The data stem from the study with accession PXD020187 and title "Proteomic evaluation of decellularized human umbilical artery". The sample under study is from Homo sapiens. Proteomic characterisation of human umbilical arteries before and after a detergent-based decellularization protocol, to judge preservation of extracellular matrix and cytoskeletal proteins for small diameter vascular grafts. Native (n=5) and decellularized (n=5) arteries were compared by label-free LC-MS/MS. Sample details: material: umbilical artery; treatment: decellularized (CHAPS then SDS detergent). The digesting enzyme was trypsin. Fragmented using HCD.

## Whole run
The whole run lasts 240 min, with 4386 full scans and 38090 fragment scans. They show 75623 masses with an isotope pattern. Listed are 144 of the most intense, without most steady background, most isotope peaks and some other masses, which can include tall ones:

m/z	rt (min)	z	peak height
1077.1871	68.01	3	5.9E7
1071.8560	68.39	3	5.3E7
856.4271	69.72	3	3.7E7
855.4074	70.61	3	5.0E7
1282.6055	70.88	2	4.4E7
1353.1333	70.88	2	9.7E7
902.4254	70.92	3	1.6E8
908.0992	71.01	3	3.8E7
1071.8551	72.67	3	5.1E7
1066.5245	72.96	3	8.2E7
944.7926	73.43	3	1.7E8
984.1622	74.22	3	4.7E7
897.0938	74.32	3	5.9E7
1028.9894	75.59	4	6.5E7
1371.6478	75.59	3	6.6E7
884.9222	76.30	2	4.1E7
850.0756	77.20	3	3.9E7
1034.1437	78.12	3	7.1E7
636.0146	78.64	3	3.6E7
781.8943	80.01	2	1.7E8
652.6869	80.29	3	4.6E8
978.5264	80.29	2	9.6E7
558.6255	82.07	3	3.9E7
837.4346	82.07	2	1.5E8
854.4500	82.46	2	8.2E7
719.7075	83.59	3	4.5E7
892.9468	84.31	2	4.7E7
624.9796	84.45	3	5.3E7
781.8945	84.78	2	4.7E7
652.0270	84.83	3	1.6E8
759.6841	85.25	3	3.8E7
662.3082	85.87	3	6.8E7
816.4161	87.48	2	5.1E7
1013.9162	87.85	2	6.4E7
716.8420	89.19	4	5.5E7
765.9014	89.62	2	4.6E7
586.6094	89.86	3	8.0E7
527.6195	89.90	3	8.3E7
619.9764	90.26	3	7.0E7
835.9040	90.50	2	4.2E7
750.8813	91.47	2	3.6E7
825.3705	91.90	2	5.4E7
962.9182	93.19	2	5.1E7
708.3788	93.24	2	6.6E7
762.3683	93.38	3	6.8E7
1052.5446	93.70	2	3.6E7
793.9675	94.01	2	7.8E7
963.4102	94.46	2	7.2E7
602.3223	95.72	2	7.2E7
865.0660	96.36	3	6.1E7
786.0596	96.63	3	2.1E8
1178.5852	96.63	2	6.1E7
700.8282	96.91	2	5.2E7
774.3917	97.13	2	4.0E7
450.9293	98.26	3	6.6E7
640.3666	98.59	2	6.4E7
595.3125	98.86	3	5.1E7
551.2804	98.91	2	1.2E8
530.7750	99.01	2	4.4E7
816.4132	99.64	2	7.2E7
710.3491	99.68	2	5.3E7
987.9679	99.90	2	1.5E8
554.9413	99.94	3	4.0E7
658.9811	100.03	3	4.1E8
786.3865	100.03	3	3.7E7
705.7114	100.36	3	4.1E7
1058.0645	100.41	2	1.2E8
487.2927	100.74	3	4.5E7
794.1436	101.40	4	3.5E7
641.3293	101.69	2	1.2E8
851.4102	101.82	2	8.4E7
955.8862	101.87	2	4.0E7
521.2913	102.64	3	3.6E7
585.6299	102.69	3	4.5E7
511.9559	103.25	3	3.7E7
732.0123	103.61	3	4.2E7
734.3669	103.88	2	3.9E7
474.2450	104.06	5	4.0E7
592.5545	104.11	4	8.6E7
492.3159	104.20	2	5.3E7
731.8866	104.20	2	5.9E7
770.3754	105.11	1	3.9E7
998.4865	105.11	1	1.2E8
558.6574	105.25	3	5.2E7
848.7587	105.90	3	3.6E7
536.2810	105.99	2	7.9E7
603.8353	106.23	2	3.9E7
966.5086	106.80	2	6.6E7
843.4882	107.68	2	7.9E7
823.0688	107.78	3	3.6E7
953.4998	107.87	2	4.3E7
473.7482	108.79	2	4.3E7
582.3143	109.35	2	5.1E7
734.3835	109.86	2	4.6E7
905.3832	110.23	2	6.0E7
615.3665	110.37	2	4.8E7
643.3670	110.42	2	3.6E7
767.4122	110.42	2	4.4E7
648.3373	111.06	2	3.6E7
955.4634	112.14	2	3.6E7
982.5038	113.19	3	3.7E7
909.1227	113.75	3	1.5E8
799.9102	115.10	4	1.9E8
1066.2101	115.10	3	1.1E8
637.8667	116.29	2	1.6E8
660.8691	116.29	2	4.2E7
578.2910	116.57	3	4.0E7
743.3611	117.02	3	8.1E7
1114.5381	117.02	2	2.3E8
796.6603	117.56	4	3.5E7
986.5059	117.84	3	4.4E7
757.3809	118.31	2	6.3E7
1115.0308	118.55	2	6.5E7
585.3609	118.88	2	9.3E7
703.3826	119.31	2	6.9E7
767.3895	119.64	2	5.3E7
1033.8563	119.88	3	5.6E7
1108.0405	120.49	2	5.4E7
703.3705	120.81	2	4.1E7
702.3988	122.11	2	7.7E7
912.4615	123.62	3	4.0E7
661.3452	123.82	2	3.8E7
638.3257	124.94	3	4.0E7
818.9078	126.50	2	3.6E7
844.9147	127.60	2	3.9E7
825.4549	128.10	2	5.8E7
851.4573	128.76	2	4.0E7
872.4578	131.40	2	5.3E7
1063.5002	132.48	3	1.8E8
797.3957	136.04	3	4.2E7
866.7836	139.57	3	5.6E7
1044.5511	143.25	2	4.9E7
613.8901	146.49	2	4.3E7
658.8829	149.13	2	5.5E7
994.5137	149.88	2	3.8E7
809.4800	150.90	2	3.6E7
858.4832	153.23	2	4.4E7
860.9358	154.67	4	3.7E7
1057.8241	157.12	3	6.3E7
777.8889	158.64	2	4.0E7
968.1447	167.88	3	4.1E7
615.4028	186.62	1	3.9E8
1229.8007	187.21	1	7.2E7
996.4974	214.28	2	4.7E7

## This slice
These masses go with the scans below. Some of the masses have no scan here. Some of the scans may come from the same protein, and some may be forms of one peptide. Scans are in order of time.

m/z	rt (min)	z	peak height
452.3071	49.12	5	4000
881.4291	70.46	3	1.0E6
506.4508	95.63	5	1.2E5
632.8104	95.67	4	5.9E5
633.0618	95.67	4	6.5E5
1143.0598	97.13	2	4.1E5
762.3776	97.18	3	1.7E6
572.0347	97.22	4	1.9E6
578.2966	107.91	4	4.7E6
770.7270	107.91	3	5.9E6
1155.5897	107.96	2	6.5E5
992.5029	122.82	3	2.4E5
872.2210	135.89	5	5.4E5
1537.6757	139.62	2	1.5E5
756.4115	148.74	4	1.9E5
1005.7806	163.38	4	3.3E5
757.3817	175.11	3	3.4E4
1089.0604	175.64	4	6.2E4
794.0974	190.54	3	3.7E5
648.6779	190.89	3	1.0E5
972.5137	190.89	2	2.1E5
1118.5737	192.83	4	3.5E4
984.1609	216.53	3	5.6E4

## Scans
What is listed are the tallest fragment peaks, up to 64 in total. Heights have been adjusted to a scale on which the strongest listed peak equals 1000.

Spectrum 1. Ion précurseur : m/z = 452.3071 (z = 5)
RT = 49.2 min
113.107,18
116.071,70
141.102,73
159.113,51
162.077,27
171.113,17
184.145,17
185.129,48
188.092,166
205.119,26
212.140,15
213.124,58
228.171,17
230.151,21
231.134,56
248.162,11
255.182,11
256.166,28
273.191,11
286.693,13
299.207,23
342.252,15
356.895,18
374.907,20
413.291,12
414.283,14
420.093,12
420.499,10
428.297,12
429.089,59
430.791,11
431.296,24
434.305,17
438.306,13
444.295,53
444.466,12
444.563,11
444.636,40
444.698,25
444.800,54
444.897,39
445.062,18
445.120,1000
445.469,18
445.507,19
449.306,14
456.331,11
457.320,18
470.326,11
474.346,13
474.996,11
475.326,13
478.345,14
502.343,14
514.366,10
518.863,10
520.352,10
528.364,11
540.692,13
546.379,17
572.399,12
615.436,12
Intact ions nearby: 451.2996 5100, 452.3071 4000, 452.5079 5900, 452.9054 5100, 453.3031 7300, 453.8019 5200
Peptide: no confident match

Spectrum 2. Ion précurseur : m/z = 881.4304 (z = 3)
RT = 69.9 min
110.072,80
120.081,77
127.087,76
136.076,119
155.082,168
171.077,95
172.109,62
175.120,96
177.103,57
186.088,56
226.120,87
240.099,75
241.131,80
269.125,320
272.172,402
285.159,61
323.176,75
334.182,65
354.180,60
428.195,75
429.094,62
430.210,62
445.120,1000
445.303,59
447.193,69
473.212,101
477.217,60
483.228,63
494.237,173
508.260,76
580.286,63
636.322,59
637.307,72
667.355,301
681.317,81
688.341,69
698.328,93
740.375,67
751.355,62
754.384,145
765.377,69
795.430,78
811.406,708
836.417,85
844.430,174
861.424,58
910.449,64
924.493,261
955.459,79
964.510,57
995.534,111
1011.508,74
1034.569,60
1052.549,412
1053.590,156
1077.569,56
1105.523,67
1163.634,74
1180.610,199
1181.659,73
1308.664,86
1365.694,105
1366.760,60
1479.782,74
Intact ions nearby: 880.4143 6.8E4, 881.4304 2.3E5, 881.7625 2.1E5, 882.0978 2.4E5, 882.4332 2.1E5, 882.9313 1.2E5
Peptide: GFPGNPGAP(+15.99)GSPGPAGQQGAIGSP(+15.99)GPAGPR, 35%; else something else, 65%
Source protein: Collagen alpha-1(III) chain (COL3A1, P02461), if the peptide is right
Peaks accounted for:
  811.406 y9
  1052.549 y12
  272.172 y2
  269.125 internal PGN
  667.355 y7
  924.493 y10
  1180.610 y13
  844.430 y19^2
  494.237 internal PGNPGA
  155.082 internal PG
  754.384 y8
  995.534 y11
  1365.694 y15
  473.212 b5
  175.120 y1
  171.077 internal P(+15.99)G
  698.328 b8
  226.120 internal PGA
  1308.664 y14
  120.081 immonium F
  508.260 internal PGPAGQ
  127.087 internal PG-CO
  323.176 internal PGPA
  334.182 y7^2
  483.228 internal PGAP(+15.99)GS
  354.180 internal PAGQ
  177.103 a2
  186.088 internal GQ

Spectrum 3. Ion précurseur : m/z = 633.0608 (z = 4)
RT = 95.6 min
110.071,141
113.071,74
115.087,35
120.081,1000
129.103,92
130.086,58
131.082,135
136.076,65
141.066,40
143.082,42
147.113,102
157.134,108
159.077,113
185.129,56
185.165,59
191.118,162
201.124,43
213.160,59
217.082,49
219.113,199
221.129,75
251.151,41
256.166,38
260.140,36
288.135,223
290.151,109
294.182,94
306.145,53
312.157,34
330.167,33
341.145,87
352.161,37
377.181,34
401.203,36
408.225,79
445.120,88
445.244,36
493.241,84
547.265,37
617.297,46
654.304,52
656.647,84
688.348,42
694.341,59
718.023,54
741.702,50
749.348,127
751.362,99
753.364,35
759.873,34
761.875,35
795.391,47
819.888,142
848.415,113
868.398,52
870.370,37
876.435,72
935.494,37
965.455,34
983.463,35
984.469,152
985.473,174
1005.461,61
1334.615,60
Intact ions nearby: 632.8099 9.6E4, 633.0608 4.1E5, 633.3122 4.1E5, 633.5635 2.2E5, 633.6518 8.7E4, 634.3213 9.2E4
Peptide: GTFAALSELHC(+57.02)DKLHVDPENFK picked at isotope +1, 80%; else something else, 20%
Source protein: Hemoglobin subunit beta (HBB, P02070, Bos taurus) (or a close relative), a common contaminant, if the peptide is right
Peaks accounted for:
  120.081 immonium F
  288.135 b3-H2O
  219.113 internal FA
  985.473 y8
  191.118 internal FA-CO
  984.469 y16^2
  819.888 y13^2
  110.071 immonium H
  131.082 a2
  749.348 y6
  159.077 b2
  848.415 y7
  290.151 internal FAA
  157.134 internal AL-CO
  147.113 y1
  751.362 y12^2
  294.182 y2
  129.103 y1-H2O
  341.145 internal PEN
  656.647 y16^3
  493.241 y8^2
  408.225 y3
  876.435 y14^2
  694.341 y17^3
  130.086 y1-NH3
  185.129 internal AL
  718.023 y18^3
  306.145 b3
  741.702 y19^3
  217.082 internal SE
  617.297 y5-NH3
  201.124 internal LS
  143.082 internal AA
  251.151 internal LH
  141.066 b2-H2O
  256.166 internal AAL
  352.161 internal HVD
  401.203 internal ALSE
  115.087 internal AA-CO
  377.181 b4
  312.157 internal VDP
  330.167 internal LSE

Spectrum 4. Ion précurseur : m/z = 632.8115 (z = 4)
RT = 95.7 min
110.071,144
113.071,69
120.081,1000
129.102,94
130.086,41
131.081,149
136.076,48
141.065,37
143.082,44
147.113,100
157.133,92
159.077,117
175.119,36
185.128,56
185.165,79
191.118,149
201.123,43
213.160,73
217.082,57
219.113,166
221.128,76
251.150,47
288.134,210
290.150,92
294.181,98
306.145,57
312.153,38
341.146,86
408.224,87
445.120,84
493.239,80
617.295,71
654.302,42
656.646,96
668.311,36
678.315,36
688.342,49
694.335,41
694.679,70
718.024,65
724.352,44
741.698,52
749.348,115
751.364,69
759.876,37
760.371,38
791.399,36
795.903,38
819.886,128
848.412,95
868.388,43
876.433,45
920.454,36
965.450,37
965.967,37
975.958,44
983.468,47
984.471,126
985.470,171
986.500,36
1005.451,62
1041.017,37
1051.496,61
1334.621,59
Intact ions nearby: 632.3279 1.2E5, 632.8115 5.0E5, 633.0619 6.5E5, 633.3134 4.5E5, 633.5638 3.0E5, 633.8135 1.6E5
Peptide: GTFAALSELHC(+57.02)DKLHVDPENFK, 99%
Source protein: Hemoglobin subunit beta (HBB, P02070, Bos taurus) (or a close relative), a common contaminant
Peaks accounted for:
  120.081 immonium F
  288.134 b3-H2O
  985.470 y8
  219.113 internal FA
  131.081 a2
  191.118 internal FA-CO
  110.071 immonium H
  819.886 y13^2
  984.471 y16^2
  159.077 b2
  749.348 y6
  147.113 y1
  294.181 y2
  656.646 y16^3
  848.412 y7
  129.102 y1-H2O
  290.150 internal FAA
  157.133 internal AL-CO
  408.224 y3
  341.146 internal PEN
  493.239 y8^2
  617.295 y5-NH3
  694.679 y17^3+i
  751.364 y12^2
  718.024 y18^3
  306.145 b3
  217.082 internal SE
  185.128 internal AL
  741.698 y19^3
  251.150 internal LH
  876.433 y14^2
  143.082 internal AA
  975.958 y16-NH3^2
  201.123 internal LS
  130.086 y1-NH3
  694.335 y17^3
  312.153 internal VDP
  141.065 b2-H2O
  1041.017 y17^2

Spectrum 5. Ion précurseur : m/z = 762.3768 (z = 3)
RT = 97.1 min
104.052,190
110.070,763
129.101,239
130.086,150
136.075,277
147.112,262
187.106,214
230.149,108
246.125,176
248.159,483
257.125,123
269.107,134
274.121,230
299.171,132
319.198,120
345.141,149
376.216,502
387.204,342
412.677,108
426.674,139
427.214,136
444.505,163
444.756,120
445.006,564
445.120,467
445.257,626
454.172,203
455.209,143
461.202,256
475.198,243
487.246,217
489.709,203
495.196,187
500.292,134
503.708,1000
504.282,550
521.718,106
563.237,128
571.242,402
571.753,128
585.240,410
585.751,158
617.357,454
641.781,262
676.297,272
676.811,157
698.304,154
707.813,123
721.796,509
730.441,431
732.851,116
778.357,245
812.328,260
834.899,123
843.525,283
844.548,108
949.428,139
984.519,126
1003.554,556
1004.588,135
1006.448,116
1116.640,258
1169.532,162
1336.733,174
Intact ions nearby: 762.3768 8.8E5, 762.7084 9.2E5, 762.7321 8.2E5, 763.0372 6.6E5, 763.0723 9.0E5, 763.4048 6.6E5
Peptide: VSMHQDNHGYIC(+57.02)LLIQGATK, 99%
Source protein: Palladin (PALLD, Q8WX93)
Peaks accounted for:
  503.708 b9^2
  110.070 immonium H
  1003.554 y9
  504.282 y5
  721.796 b12^2
  376.216 y4
  248.159 y2
  617.357 y6
  730.441 y7
  585.240 b10^2
  387.204 internal IC(+57.02)L
  843.525 y8
  136.075 immonium Y
  641.781 b11^2
  147.112 y1
  812.328 b7
  1116.640 y10
  475.198 b8^2
  129.101 y1-H2O
  274.121 internal IC(+57.02)
  487.246 y5-NH3
  187.106 b2
  104.052 immonium M
  495.196 b9-NH3^2
  246.125 internal IC(+57.02)-CO
  1336.733 y12
  585.751 b10^2+i
  130.086 y1-NH3
  455.209 b4
  427.214 a4
  500.292 internal IC(+57.02)LL
  269.107 internal MH
  299.171 internal IQG
  257.125 internal QGA
  319.198 y3
  230.149 y2-H2O

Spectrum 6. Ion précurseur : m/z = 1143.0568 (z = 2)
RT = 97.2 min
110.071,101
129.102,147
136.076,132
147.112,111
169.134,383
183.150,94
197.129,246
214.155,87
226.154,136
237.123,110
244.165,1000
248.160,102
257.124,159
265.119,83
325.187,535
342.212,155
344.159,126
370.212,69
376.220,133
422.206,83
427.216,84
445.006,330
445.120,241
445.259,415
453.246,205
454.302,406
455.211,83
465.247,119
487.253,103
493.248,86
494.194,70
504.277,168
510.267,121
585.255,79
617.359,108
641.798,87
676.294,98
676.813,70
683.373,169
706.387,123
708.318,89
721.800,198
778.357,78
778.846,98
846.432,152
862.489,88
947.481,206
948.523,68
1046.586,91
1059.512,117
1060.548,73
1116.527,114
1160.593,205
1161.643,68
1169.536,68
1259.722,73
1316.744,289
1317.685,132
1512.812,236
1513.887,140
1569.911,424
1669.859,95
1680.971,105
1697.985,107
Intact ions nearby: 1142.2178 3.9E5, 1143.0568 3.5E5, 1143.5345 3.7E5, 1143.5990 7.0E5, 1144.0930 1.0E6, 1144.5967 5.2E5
The same neutral mass as scan 5, at another charge and at about the same time. Shared peaks include scan 5's b4, b12^2, y1, y2, y4, y5 and y6.
Peptide: VSMHQDNHGYIC(+57.02)LLIQGATK, 90%
Source protein: Palladin (PALLD, Q8WX93)
Peaks accounted for:
  721.800 b12^2
  504.277 y5
  129.102 y1-H2O
  376.220 y4
  136.076 immonium Y
  147.112 y1
  617.359 y6
  487.253 y5-NH3
  248.160 y2
  110.071 immonium H
  778.846 b13^2+i
  641.798 b11^2
  427.216 a4
  455.211 b4
  585.255 b10^2
  778.357 b13^2
Likely interfering peptide: YTPVQQGPVGVNVTYGGDPIPK (2+, m/z 1143.59): y2 244.165, b2 265.119, y4 454.302, y7 683.373, y8 846.432, y9 947.481, y11 1160.593, y15 1512.812

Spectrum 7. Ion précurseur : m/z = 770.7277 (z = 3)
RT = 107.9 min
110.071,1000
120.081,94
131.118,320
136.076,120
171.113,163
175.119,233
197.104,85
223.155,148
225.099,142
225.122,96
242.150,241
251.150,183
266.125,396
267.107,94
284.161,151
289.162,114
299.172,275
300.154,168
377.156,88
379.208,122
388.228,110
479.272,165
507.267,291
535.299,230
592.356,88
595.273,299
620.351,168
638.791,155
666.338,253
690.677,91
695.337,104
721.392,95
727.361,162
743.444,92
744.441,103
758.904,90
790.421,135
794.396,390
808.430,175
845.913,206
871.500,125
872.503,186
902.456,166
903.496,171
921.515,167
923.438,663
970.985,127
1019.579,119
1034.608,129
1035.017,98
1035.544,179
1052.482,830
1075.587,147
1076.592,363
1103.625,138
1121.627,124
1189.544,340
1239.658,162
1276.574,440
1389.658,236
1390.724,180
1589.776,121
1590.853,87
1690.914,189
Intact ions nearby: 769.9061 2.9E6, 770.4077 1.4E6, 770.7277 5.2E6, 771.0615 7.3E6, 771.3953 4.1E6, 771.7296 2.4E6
Peptide: LQGAHLTSILSHEEQMFVNR, 99%
Source protein: Versican core protein (VCAN, P13611)
Peaks accounted for:
  110.071 immonium H
  1052.482 y8
  923.438 y7
  1276.574 y10
  266.125 internal GAH
  794.396 y6
  1189.544 y9
  595.273 y9^2
  507.267 b5
  299.172 b3
  666.338 y5
  242.150 b2
  1389.658 y11
  175.119 y1
  535.299 y4
  845.913 y14^2
  251.150 internal HL
  808.430 b8
  903.496 b9-H2O
  620.351 b6
  921.515 b9
  902.456 y15^2
  479.272 a5
  638.791 y10^2
  223.155 internal HL-CO
  225.099 internal SH
  1103.625 b11-H2O
  790.421 b8-H2O
  1034.608 b10
  970.985 y16^2
  1121.627 b11
  379.208 internal GAHL
  1589.776 y13
  289.162 y2
  388.228 y3
  695.337 y11^2
  1035.017 y18^2
  225.122 b2-NH3
  721.392 b7
  120.081 immonium F
  267.107 internal HE
  592.356 a6
  197.104 internal SH-CO

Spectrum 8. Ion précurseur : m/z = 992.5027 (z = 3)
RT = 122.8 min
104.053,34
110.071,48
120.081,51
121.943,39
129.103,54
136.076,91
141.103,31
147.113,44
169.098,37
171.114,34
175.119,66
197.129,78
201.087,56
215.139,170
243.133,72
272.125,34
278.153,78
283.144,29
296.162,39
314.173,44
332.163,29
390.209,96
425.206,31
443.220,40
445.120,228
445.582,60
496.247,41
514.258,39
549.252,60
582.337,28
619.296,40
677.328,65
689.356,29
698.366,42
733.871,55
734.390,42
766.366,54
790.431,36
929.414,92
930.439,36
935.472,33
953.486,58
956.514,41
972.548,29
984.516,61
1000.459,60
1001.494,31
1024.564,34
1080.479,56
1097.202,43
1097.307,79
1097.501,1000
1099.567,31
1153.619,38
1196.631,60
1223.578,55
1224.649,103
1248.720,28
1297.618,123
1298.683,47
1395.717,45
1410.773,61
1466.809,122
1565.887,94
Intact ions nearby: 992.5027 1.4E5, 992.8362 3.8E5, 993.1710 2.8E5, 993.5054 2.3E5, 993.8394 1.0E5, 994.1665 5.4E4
Peptide: E(+14.02)TAE(+14.02)AFLGHPVTNAVITVPAYFNDSQR, 35%; else something else, 65%
Source protein: Heat shock 70 kDa protein 1-like (HSPA1L, P34931), if the peptide is right
Peaks accounted for:
  1097.501 y9
  215.139 internal IT
  1297.618 y11
  390.209 y3
  929.414 y7
  136.076 immonium Y
  197.129 internal PV
  175.119 y1
  677.328 b6
  984.516 b9
  549.252 y9^2
  1000.459 y8
  1080.479 y9-NH3
  733.871 b14^2
  766.366 y6
  120.081 immonium F
  110.071 immonium H
  1395.717 b13
  698.366 b13^2
  619.296 y5
  169.098 internal PA
  790.431 b7
  171.114 internal LG
  141.103 internal PA-CO
  332.163 internal PAY
  689.356 b13-H2O^2
  582.337 internal PVTNAV

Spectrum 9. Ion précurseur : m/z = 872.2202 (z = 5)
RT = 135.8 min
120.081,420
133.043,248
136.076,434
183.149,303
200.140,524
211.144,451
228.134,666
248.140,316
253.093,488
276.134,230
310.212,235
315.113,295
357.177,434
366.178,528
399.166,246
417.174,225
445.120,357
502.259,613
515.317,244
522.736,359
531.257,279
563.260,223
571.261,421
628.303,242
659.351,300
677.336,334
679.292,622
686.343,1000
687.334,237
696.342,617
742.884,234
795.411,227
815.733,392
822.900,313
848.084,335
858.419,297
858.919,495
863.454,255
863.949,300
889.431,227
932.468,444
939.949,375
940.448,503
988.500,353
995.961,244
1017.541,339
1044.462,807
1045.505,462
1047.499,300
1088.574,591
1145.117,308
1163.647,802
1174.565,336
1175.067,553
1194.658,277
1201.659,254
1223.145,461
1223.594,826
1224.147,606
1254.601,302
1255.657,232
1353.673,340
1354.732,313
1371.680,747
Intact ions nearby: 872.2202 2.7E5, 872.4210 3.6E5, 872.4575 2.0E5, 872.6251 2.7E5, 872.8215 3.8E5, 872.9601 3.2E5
Peptide: DHLPPPEEEPLVLMC(+57.02)GPPPMIQYAC(+57.02)LPNLDHVGHPTER picked at isotope +1, 75%; else DHLPPPEEEPLVLMC(+57.02)GPPPMIQ(+0.98)YAC(+57.02)LPNLDHVGHPTER, 10%; else something else, 15%
Source protein: NADH-cytochrome b5 reductase 3 (CYB5R3, P00387)
Peaks accounted for, taking the likeliest candidate:
  686.343 y12^2
  1044.462 b9
  1371.680 y12
  228.134 internal NL
  679.292 internal PPPEEE
  696.342 y6
  502.259 y4
  1175.067 y20^2+i
  366.178 b3
  200.140 internal NL-CO
  940.448 y16^2+i
  858.919 y15^2+i
  253.093 b2
  211.144 internal LP
  932.468 y8
  136.076 immonium Y
  571.261 b10^2
  815.733 y21^3
  939.949 y16^2
  522.736 b9^2
  1353.673 b12
  1174.565 y20^2
  848.084 y22^3
  677.336 b12^2
  822.900 y14^2
  183.149 internal LP-CO
  1254.601 b11
  1047.499 y9
  858.419 y15^2
  315.113 internal C(+57.02)GP
  133.043 immonium C(cam)
  310.212 internal PLV
  742.884 y13^2
  795.411 y7

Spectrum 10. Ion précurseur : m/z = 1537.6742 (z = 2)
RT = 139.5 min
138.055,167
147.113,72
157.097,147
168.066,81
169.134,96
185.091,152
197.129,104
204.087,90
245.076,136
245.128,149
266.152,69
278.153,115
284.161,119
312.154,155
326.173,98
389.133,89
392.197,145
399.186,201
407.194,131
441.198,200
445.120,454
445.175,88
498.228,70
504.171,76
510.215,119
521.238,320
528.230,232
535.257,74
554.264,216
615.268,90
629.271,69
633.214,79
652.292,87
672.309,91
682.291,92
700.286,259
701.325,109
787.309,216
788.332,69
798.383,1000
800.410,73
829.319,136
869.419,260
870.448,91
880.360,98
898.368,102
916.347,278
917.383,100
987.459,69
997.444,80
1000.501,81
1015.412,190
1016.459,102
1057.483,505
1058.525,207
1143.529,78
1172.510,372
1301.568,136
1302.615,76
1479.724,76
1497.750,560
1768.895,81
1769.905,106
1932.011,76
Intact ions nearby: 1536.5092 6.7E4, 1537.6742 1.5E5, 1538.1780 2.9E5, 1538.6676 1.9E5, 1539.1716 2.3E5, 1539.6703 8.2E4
Peptide: SPVDESGDEVQYGDVPVEN(+0.98)GMAPFFEMK, 99%
Source protein: Palladin (PALLD, Q8WX93)
Peaks accounted for:
  798.383 y6
  1057.483 y9
  1172.510 y10
  521.238 internal PFFE
  916.347 b9
  869.419 y7
  528.230 b5
  787.309 b8
  554.264 y4
  399.186 b4
  441.198 internal PVDE
  1015.412 b10
  312.154 internal PVD
  185.091 b2
  245.128 internal PF
  157.097 a2
  392.197 internal PFF
  245.076 internal DE
  1301.568 y11
  407.194 y3
  284.161 b3
  510.215 b5-H2O
  278.153 y2
  701.325 y5
  197.129 internal PV
  326.173 internal PVE
  169.134 internal PV-CO
  615.268 b6
  389.133 internal DESG
  147.113 y1
  266.152 b3-H2O

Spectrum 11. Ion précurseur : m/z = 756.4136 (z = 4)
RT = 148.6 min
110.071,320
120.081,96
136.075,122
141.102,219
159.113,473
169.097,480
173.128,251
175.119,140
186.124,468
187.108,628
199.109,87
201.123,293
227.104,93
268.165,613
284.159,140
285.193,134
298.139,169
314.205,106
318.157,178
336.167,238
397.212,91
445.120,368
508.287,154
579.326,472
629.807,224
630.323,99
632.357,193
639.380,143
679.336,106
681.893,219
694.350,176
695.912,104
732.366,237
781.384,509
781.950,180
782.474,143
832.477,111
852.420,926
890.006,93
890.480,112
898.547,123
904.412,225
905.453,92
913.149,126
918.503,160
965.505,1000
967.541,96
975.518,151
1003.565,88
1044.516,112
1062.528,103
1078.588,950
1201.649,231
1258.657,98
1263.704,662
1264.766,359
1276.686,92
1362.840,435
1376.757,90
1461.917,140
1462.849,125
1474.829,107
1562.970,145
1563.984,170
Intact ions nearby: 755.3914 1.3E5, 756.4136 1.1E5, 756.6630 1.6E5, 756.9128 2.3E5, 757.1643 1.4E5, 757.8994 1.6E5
Peptide: VSVPTHPEAVGDASLTVVK(+57.02)LLASDAGLYR, 90%
Source protein: Versican core protein (VCAN, P13611)
Peaks accounted for:
  965.505 y9
  1078.588 y10
  852.420 y8
  1263.704 y11
  187.108 b2
  268.165 b3-H2O
  781.384 y7
  169.097 b2-H2O
  159.113 a2
  579.326 y5
  110.071 immonium H
  201.123 internal SL
  173.128 internal SL-CO
  336.167 internal PTH
  1201.649 y23^2
  681.893 y12^2
  632.357 y11^2
  781.950 y14^2
  318.157 internal PTH-H2O
  694.350 y6
  298.139 internal PEA
  508.287 y4
  175.119 y1
  284.159 internal SVP
  285.193 internal VK(+57.02)
  913.149 y26^3
  136.075 immonium Y
  314.205 internal LTV
  227.104 internal PE
  397.212 internal PEAV
  199.109 internal PT

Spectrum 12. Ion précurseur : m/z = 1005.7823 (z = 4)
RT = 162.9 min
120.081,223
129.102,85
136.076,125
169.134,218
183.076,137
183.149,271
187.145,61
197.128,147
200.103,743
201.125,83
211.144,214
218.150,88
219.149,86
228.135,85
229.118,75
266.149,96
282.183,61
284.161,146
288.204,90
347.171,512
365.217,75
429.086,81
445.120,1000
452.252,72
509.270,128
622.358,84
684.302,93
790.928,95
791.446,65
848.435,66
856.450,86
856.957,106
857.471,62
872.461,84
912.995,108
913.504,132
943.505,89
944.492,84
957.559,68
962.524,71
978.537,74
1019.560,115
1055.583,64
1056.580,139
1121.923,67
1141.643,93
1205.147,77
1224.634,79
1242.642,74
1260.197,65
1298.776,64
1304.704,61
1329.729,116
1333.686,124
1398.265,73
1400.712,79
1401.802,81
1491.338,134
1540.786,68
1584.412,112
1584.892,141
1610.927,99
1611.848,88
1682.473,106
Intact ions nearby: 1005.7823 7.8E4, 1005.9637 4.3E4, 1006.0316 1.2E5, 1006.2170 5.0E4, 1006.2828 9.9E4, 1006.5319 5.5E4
Peptide: RIPADTFAALKNPNAMLVNLEEPLASTYQDILYQAK picked at isotope +1, 90%
Source protein: Ras GTPase-activating-like protein IQGAP1 (IQGAP1, P46940)
Peaks accounted for:
  120.081 immonium F
  1056.580 b10
  913.504 b17^2+i
  509.270 y4
  136.076 immonium Y
  1019.560 b19^2
  912.995 b17^2
  856.957 b16^2+i
  790.928 b15^2
  943.505 b9
  218.150 y2
  856.450 b16^2
  129.102 y1-H2O
  872.461 b8
  622.358 y5
  944.492 b9+i
  201.125 y2-NH3
  1400.712 y12
  1224.634 y10-H2O
  1205.147 b22^2
  978.537 y8
  1242.642 y10
  962.524 b18^2
  857.471 b16^2+2i
  282.183 internal IPA

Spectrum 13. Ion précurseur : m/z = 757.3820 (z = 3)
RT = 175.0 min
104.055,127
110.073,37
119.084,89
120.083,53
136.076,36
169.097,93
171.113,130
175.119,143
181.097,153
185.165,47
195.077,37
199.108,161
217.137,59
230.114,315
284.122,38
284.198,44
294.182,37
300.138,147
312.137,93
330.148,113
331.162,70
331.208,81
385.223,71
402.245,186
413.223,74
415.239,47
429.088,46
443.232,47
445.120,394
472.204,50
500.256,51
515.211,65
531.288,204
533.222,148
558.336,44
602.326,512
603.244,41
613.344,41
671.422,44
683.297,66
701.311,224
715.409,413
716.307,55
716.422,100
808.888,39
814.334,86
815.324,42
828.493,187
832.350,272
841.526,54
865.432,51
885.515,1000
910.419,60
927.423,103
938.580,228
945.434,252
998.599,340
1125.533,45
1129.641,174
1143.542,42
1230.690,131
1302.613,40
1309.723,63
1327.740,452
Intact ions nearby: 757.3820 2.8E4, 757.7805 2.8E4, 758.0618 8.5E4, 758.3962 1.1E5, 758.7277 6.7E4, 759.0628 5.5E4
Peptide: GGAAGMAGAGAGAGARGGAAAGVEARAR picked at isotope +1, 60%; else something else, 40%
Source protein: Mitochondrial carrier homolog 1 (MTCH1, Q9NZJ7), if the peptide is right
Peaks accounted for:
  602.326 y5
  701.311 b10
  402.245 y3
  175.119 y1
  104.055 immonium M
  385.223 y3-NH3
  683.297 b10-H2O
  415.239 y8^2

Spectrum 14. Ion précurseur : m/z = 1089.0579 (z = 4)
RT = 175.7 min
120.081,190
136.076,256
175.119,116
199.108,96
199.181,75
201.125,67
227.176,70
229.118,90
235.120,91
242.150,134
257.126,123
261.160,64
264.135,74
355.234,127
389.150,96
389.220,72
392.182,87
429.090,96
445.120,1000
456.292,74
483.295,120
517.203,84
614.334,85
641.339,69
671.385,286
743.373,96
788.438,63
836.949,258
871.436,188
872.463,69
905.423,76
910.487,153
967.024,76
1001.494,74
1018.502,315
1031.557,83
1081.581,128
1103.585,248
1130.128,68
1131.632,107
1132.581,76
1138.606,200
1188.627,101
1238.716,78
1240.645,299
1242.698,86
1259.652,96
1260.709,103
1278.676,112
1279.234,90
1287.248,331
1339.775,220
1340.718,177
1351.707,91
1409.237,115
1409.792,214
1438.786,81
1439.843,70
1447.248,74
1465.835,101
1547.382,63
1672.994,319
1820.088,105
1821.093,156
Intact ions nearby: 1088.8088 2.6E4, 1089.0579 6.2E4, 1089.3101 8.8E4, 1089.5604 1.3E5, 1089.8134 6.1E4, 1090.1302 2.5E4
Peptide: LLQQMEQFIQYLDEPTVNTQIFPHVVHGFLDTNPAIR picked at isotope +1, 80%; else something else, 20%
Source protein: N-terminal kinase-like protein (SCYL1, Q96KG9), if the peptide is right
Peaks accounted for:
  1018.502 b8
  1240.645 y11
  671.385 y6
  836.949 y15^2
  136.076 immonium Y
  1103.585 y10
  1138.606 y20^2
  120.081 immonium F
  871.436 b7
  910.487 y16^2
  242.150 internal LQ
  1081.581 y19^2
  355.234 b3
  257.126 internal QQ
  483.295 b4
  175.119 y1
  1409.237 y25^2
  1278.676 y23-NH3^2
  389.150 internal QME
  199.108 internal PT
  1259.652 b10
  743.373 b6
  1351.707 y24^2
  235.120 internal PH
  229.118 internal LD
  392.182 internal YLD
  614.334 b5
  517.203 internal QQME
  1438.786 y13
  967.024 y17^2
  199.181 a2
  456.292 y4
  389.220 internal QFI
  227.176 b2
  201.125 internal TV
  261.160 internal FI

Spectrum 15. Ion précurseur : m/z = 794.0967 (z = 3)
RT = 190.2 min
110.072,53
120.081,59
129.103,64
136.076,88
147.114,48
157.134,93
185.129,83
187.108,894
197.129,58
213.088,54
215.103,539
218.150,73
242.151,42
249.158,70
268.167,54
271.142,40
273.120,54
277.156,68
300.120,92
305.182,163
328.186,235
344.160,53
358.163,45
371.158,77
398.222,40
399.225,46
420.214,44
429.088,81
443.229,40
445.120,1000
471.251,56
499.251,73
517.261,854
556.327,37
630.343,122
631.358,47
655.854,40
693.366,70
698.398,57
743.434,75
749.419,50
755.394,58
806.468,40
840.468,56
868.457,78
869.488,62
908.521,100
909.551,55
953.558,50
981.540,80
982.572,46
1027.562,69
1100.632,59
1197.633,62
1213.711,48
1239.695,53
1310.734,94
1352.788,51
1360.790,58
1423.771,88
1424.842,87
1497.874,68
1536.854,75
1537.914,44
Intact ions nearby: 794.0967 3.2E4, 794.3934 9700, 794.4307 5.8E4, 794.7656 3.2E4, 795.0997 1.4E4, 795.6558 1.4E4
Peptide: unknown

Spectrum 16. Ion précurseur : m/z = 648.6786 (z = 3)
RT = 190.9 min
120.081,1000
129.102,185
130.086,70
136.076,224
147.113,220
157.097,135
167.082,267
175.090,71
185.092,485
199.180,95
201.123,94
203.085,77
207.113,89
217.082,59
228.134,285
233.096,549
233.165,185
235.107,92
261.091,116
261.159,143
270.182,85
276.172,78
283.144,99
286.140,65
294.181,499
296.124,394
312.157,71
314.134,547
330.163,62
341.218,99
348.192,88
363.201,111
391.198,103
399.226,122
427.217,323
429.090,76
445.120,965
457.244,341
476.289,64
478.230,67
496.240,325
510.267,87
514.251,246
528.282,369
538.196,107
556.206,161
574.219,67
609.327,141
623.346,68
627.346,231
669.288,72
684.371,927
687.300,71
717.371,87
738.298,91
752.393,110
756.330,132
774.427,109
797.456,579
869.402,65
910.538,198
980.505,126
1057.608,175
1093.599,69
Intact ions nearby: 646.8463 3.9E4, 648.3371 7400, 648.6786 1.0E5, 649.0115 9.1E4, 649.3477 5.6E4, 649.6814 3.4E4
Peptide: EMPSEISIFLLGVAYFK, 99%
Source protein: Pigment epithelium-derived factor (SERPINF1, Q95121, Bos taurus), a common contaminant
Peaks accounted for:
  120.081 immonium F
  684.371 y6
  797.456 y7
  233.096 a2
  314.134 internal PSE
  294.181 y2
  185.092 internal PS
  296.124 internal PSE-H2O
  528.282 y4
  457.244 y3
  427.217 internal PSEI
  228.134 internal GVA
  167.082 internal PS-H2O
  514.251 internal PSEIS
  627.346 y5
  136.076 immonium Y
  147.113 y1
  910.538 y8
  233.165 internal IF-CO
  129.102 y1-H2O
  1057.608 y9
  556.206 b5-H2O
  261.159 internal IF
  157.097 internal GV
  756.330 b7-H2O
  261.091 b2
  391.198 internal GVAY
  341.218 internal LGVA
  201.123 internal IS
  235.107 internal AY
  207.113 internal AY-CO
  348.192 internal SIF
  510.267 y4-H2O
  270.182 internal LGV
  276.172 y2-H2O
  669.288 b6-H2O
  312.157 internal SEI-H2O
  687.300 b6
  130.086 y1-NH3
  574.219 b5
  869.402 b8-H2O
  330.163 internal SEI
  217.082 internal SE

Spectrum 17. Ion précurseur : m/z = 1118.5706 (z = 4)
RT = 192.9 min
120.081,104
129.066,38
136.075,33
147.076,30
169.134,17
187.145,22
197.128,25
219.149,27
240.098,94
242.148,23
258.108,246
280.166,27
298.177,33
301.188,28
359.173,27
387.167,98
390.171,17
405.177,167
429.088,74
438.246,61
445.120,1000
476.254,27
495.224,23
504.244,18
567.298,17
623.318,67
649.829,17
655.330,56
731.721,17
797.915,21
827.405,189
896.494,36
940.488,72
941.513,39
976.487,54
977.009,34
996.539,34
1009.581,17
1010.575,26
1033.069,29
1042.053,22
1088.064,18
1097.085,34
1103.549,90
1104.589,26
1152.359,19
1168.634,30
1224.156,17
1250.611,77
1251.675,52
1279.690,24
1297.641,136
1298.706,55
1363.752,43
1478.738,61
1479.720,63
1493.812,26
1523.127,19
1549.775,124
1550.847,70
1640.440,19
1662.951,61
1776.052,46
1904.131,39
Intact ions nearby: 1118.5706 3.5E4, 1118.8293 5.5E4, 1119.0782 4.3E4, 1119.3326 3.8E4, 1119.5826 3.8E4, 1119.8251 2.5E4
Peptide: EQFVPGPNEKPLYTAEPVTLEDLQLLADLFYLPYEHGPK, 90%
Source protein: Protein O-GlcNAcase (OGA, O60502)
Peaks accounted for:
  258.108 b2
  827.405 y7
  405.177 b3
  1549.775 y13
  120.081 immonium F
  387.167 b3-H2O
  240.098 b2-H2O
  1103.549 y9
  1250.611 y10
  940.488 y8
  623.318 internal PGPNEK
  1479.720 y12+i
  1478.738 y12
  438.246 y4
  655.330 internal PVTLED
  1097.085 b20-H2O^2
  136.075 immonium Y
  298.177 internal PVT
  301.188 y3
  280.166 internal PVT-H2O
  476.254 a4
  495.224 internal PGPNE
  504.244 b4
  390.171 internal PYE
  567.298 y5

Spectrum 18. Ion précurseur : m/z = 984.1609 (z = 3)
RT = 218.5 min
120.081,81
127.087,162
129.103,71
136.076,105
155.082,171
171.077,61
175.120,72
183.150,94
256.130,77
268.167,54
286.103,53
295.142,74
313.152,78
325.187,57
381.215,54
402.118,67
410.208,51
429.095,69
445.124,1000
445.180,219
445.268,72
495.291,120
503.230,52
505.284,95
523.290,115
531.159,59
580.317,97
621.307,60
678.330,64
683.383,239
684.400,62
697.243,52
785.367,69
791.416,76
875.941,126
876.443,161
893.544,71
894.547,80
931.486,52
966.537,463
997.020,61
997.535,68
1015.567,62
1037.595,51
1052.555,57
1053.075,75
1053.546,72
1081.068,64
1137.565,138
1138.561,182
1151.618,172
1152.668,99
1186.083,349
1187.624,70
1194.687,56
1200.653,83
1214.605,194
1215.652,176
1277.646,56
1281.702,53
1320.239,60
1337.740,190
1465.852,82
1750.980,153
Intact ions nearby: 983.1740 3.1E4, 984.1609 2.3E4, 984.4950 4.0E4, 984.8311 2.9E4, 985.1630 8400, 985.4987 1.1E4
Peptide: GPTGPIGPP(+15.99)GPAGQP(+15.99)GDKGEGGAP(+15.99)GLP(+15.99)GIAGPR, 35%; else something else, 65%
Source protein: Collagen alpha-1(III) chain (COL3A1, P02461), if the peptide is right
Peaks accounted for:
  966.537 y10
  1186.083 y26^2
  683.383 y7
  1214.605 y27^2
  1151.618 y13
  155.082 b2
  127.087 a2
  876.443 y19^2+i
  1137.565 y25^2
  875.941 y19^2
  495.291 a6
  523.290 b6
  580.317 b7
  505.284 b6-H2O
  313.152 b4
  256.130 b3
  295.142 b4-H2O
  175.120 y1
  997.535 b12-H2O
  325.187 internal GPIG
  381.215 internal IGPP(+15.99)
  268.167 internal GPI
  286.103 internal P(+15.99)GD
  410.208 b5
  1037.595 y11

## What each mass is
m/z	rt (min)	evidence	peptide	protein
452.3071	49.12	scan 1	unlabelled	-
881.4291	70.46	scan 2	GFPGNPGAP(+15.99)GSPGPAGQQGAIGSP(+15.99)GPAGPR (only a guess)	COL3A1, if the peptide is right
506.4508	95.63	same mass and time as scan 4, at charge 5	GTFAALSELHC(+57.02)DKLHVDPENFK	HBB of Bos taurus (or a close relative), a contaminant
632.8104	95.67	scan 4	GTFAALSELHC(+57.02)DKLHVDPENFK	HBB of Bos taurus (or a close relative), a contaminant
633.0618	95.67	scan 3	GTFAALSELHC(+57.02)DKLHVDPENFK picked at isotope +1 (uncertain)	HBB of Bos taurus (or a close relative), a contaminant, if the peptide is right
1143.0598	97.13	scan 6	VSMHQDNHGYIC(+57.02)LLIQGATK	PALLD
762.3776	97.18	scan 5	VSMHQDNHGYIC(+57.02)LLIQGATK	PALLD
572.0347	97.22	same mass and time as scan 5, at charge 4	VSMHQDNHGYIC(+57.02)LLIQGATK	PALLD
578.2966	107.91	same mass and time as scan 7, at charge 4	LQGAHLTSILSHEEQMFVNR	VCAN
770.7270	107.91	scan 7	LQGAHLTSILSHEEQMFVNR	VCAN
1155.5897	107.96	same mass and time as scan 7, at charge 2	LQGAHLTSILSHEEQMFVNR	VCAN
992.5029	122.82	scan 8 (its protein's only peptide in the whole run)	E(+14.02)TAE(+14.02)AFLGHPVTNAVITVPAYFNDSQR (only a guess)	HSPA1L, if the peptide is right (rests on one peptide)
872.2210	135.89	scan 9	DHLPPPEEEPLVLMC(+57.02)GPPPMIQYAC(+57.02)LPNLDHVGHPTER picked at isotope +1 (modification uncertain)	CYB5R3
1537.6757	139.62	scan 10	SPVDESGDEVQYGDVPVEN(+0.98)GMAPFFEMK	PALLD
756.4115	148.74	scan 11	VSVPTHPEAVGDASLTVVK(+57.02)LLASDAGLYR	VCAN
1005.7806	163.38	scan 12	RIPADTFAALKNPNAMLVNLEEPLASTYQDILYQAK picked at isotope +1	IQGAP1
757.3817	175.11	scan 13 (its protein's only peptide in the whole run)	GGAAGMAGAGAGAGARGGAAAGVEARAR picked at isotope +1 (uncertain)	MTCH1, if the peptide is right (rests on one peptide)
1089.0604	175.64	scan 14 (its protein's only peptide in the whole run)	LLQQMEQFIQYLDEPTVNTQIFPHVVHGFLDTNPAIR picked at isotope +1 (uncertain)	SCYL1, if the peptide is right (rests on one peptide)
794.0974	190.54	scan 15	unlabelled	-
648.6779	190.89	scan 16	EMPSEISIFLLGVAYFK	SERPINF1 of Bos taurus, a contaminant
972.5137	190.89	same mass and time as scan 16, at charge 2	EMPSEISIFLLGVAYFK	SERPINF1 of Bos taurus, a contaminant
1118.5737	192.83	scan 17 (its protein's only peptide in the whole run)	EQFVPGPNEKPLYTAEPVTLEDLQLLADLFYLPYEHGPK	OGA (rests on one peptide)
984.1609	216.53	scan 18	GPTGPIGPP(+15.99)GPAGQP(+15.99)GDKGEGGAP(+15.99)GLP(+15.99)GIAGPR (only a guess)	COL3A1, if the peptide is right

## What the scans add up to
- Scans 5, 6 and 10: 2 peptides of Palladin (PALLD, Q8WX93). These scans cover residues 979-1006 and 1281-1300 of its 1383 residues.
- Scans 7 and 11: 2 peptides of Versican core protein (VCAN, P13611). These scans cover residues 101-129 and 3199-3218 of its 3396 residues.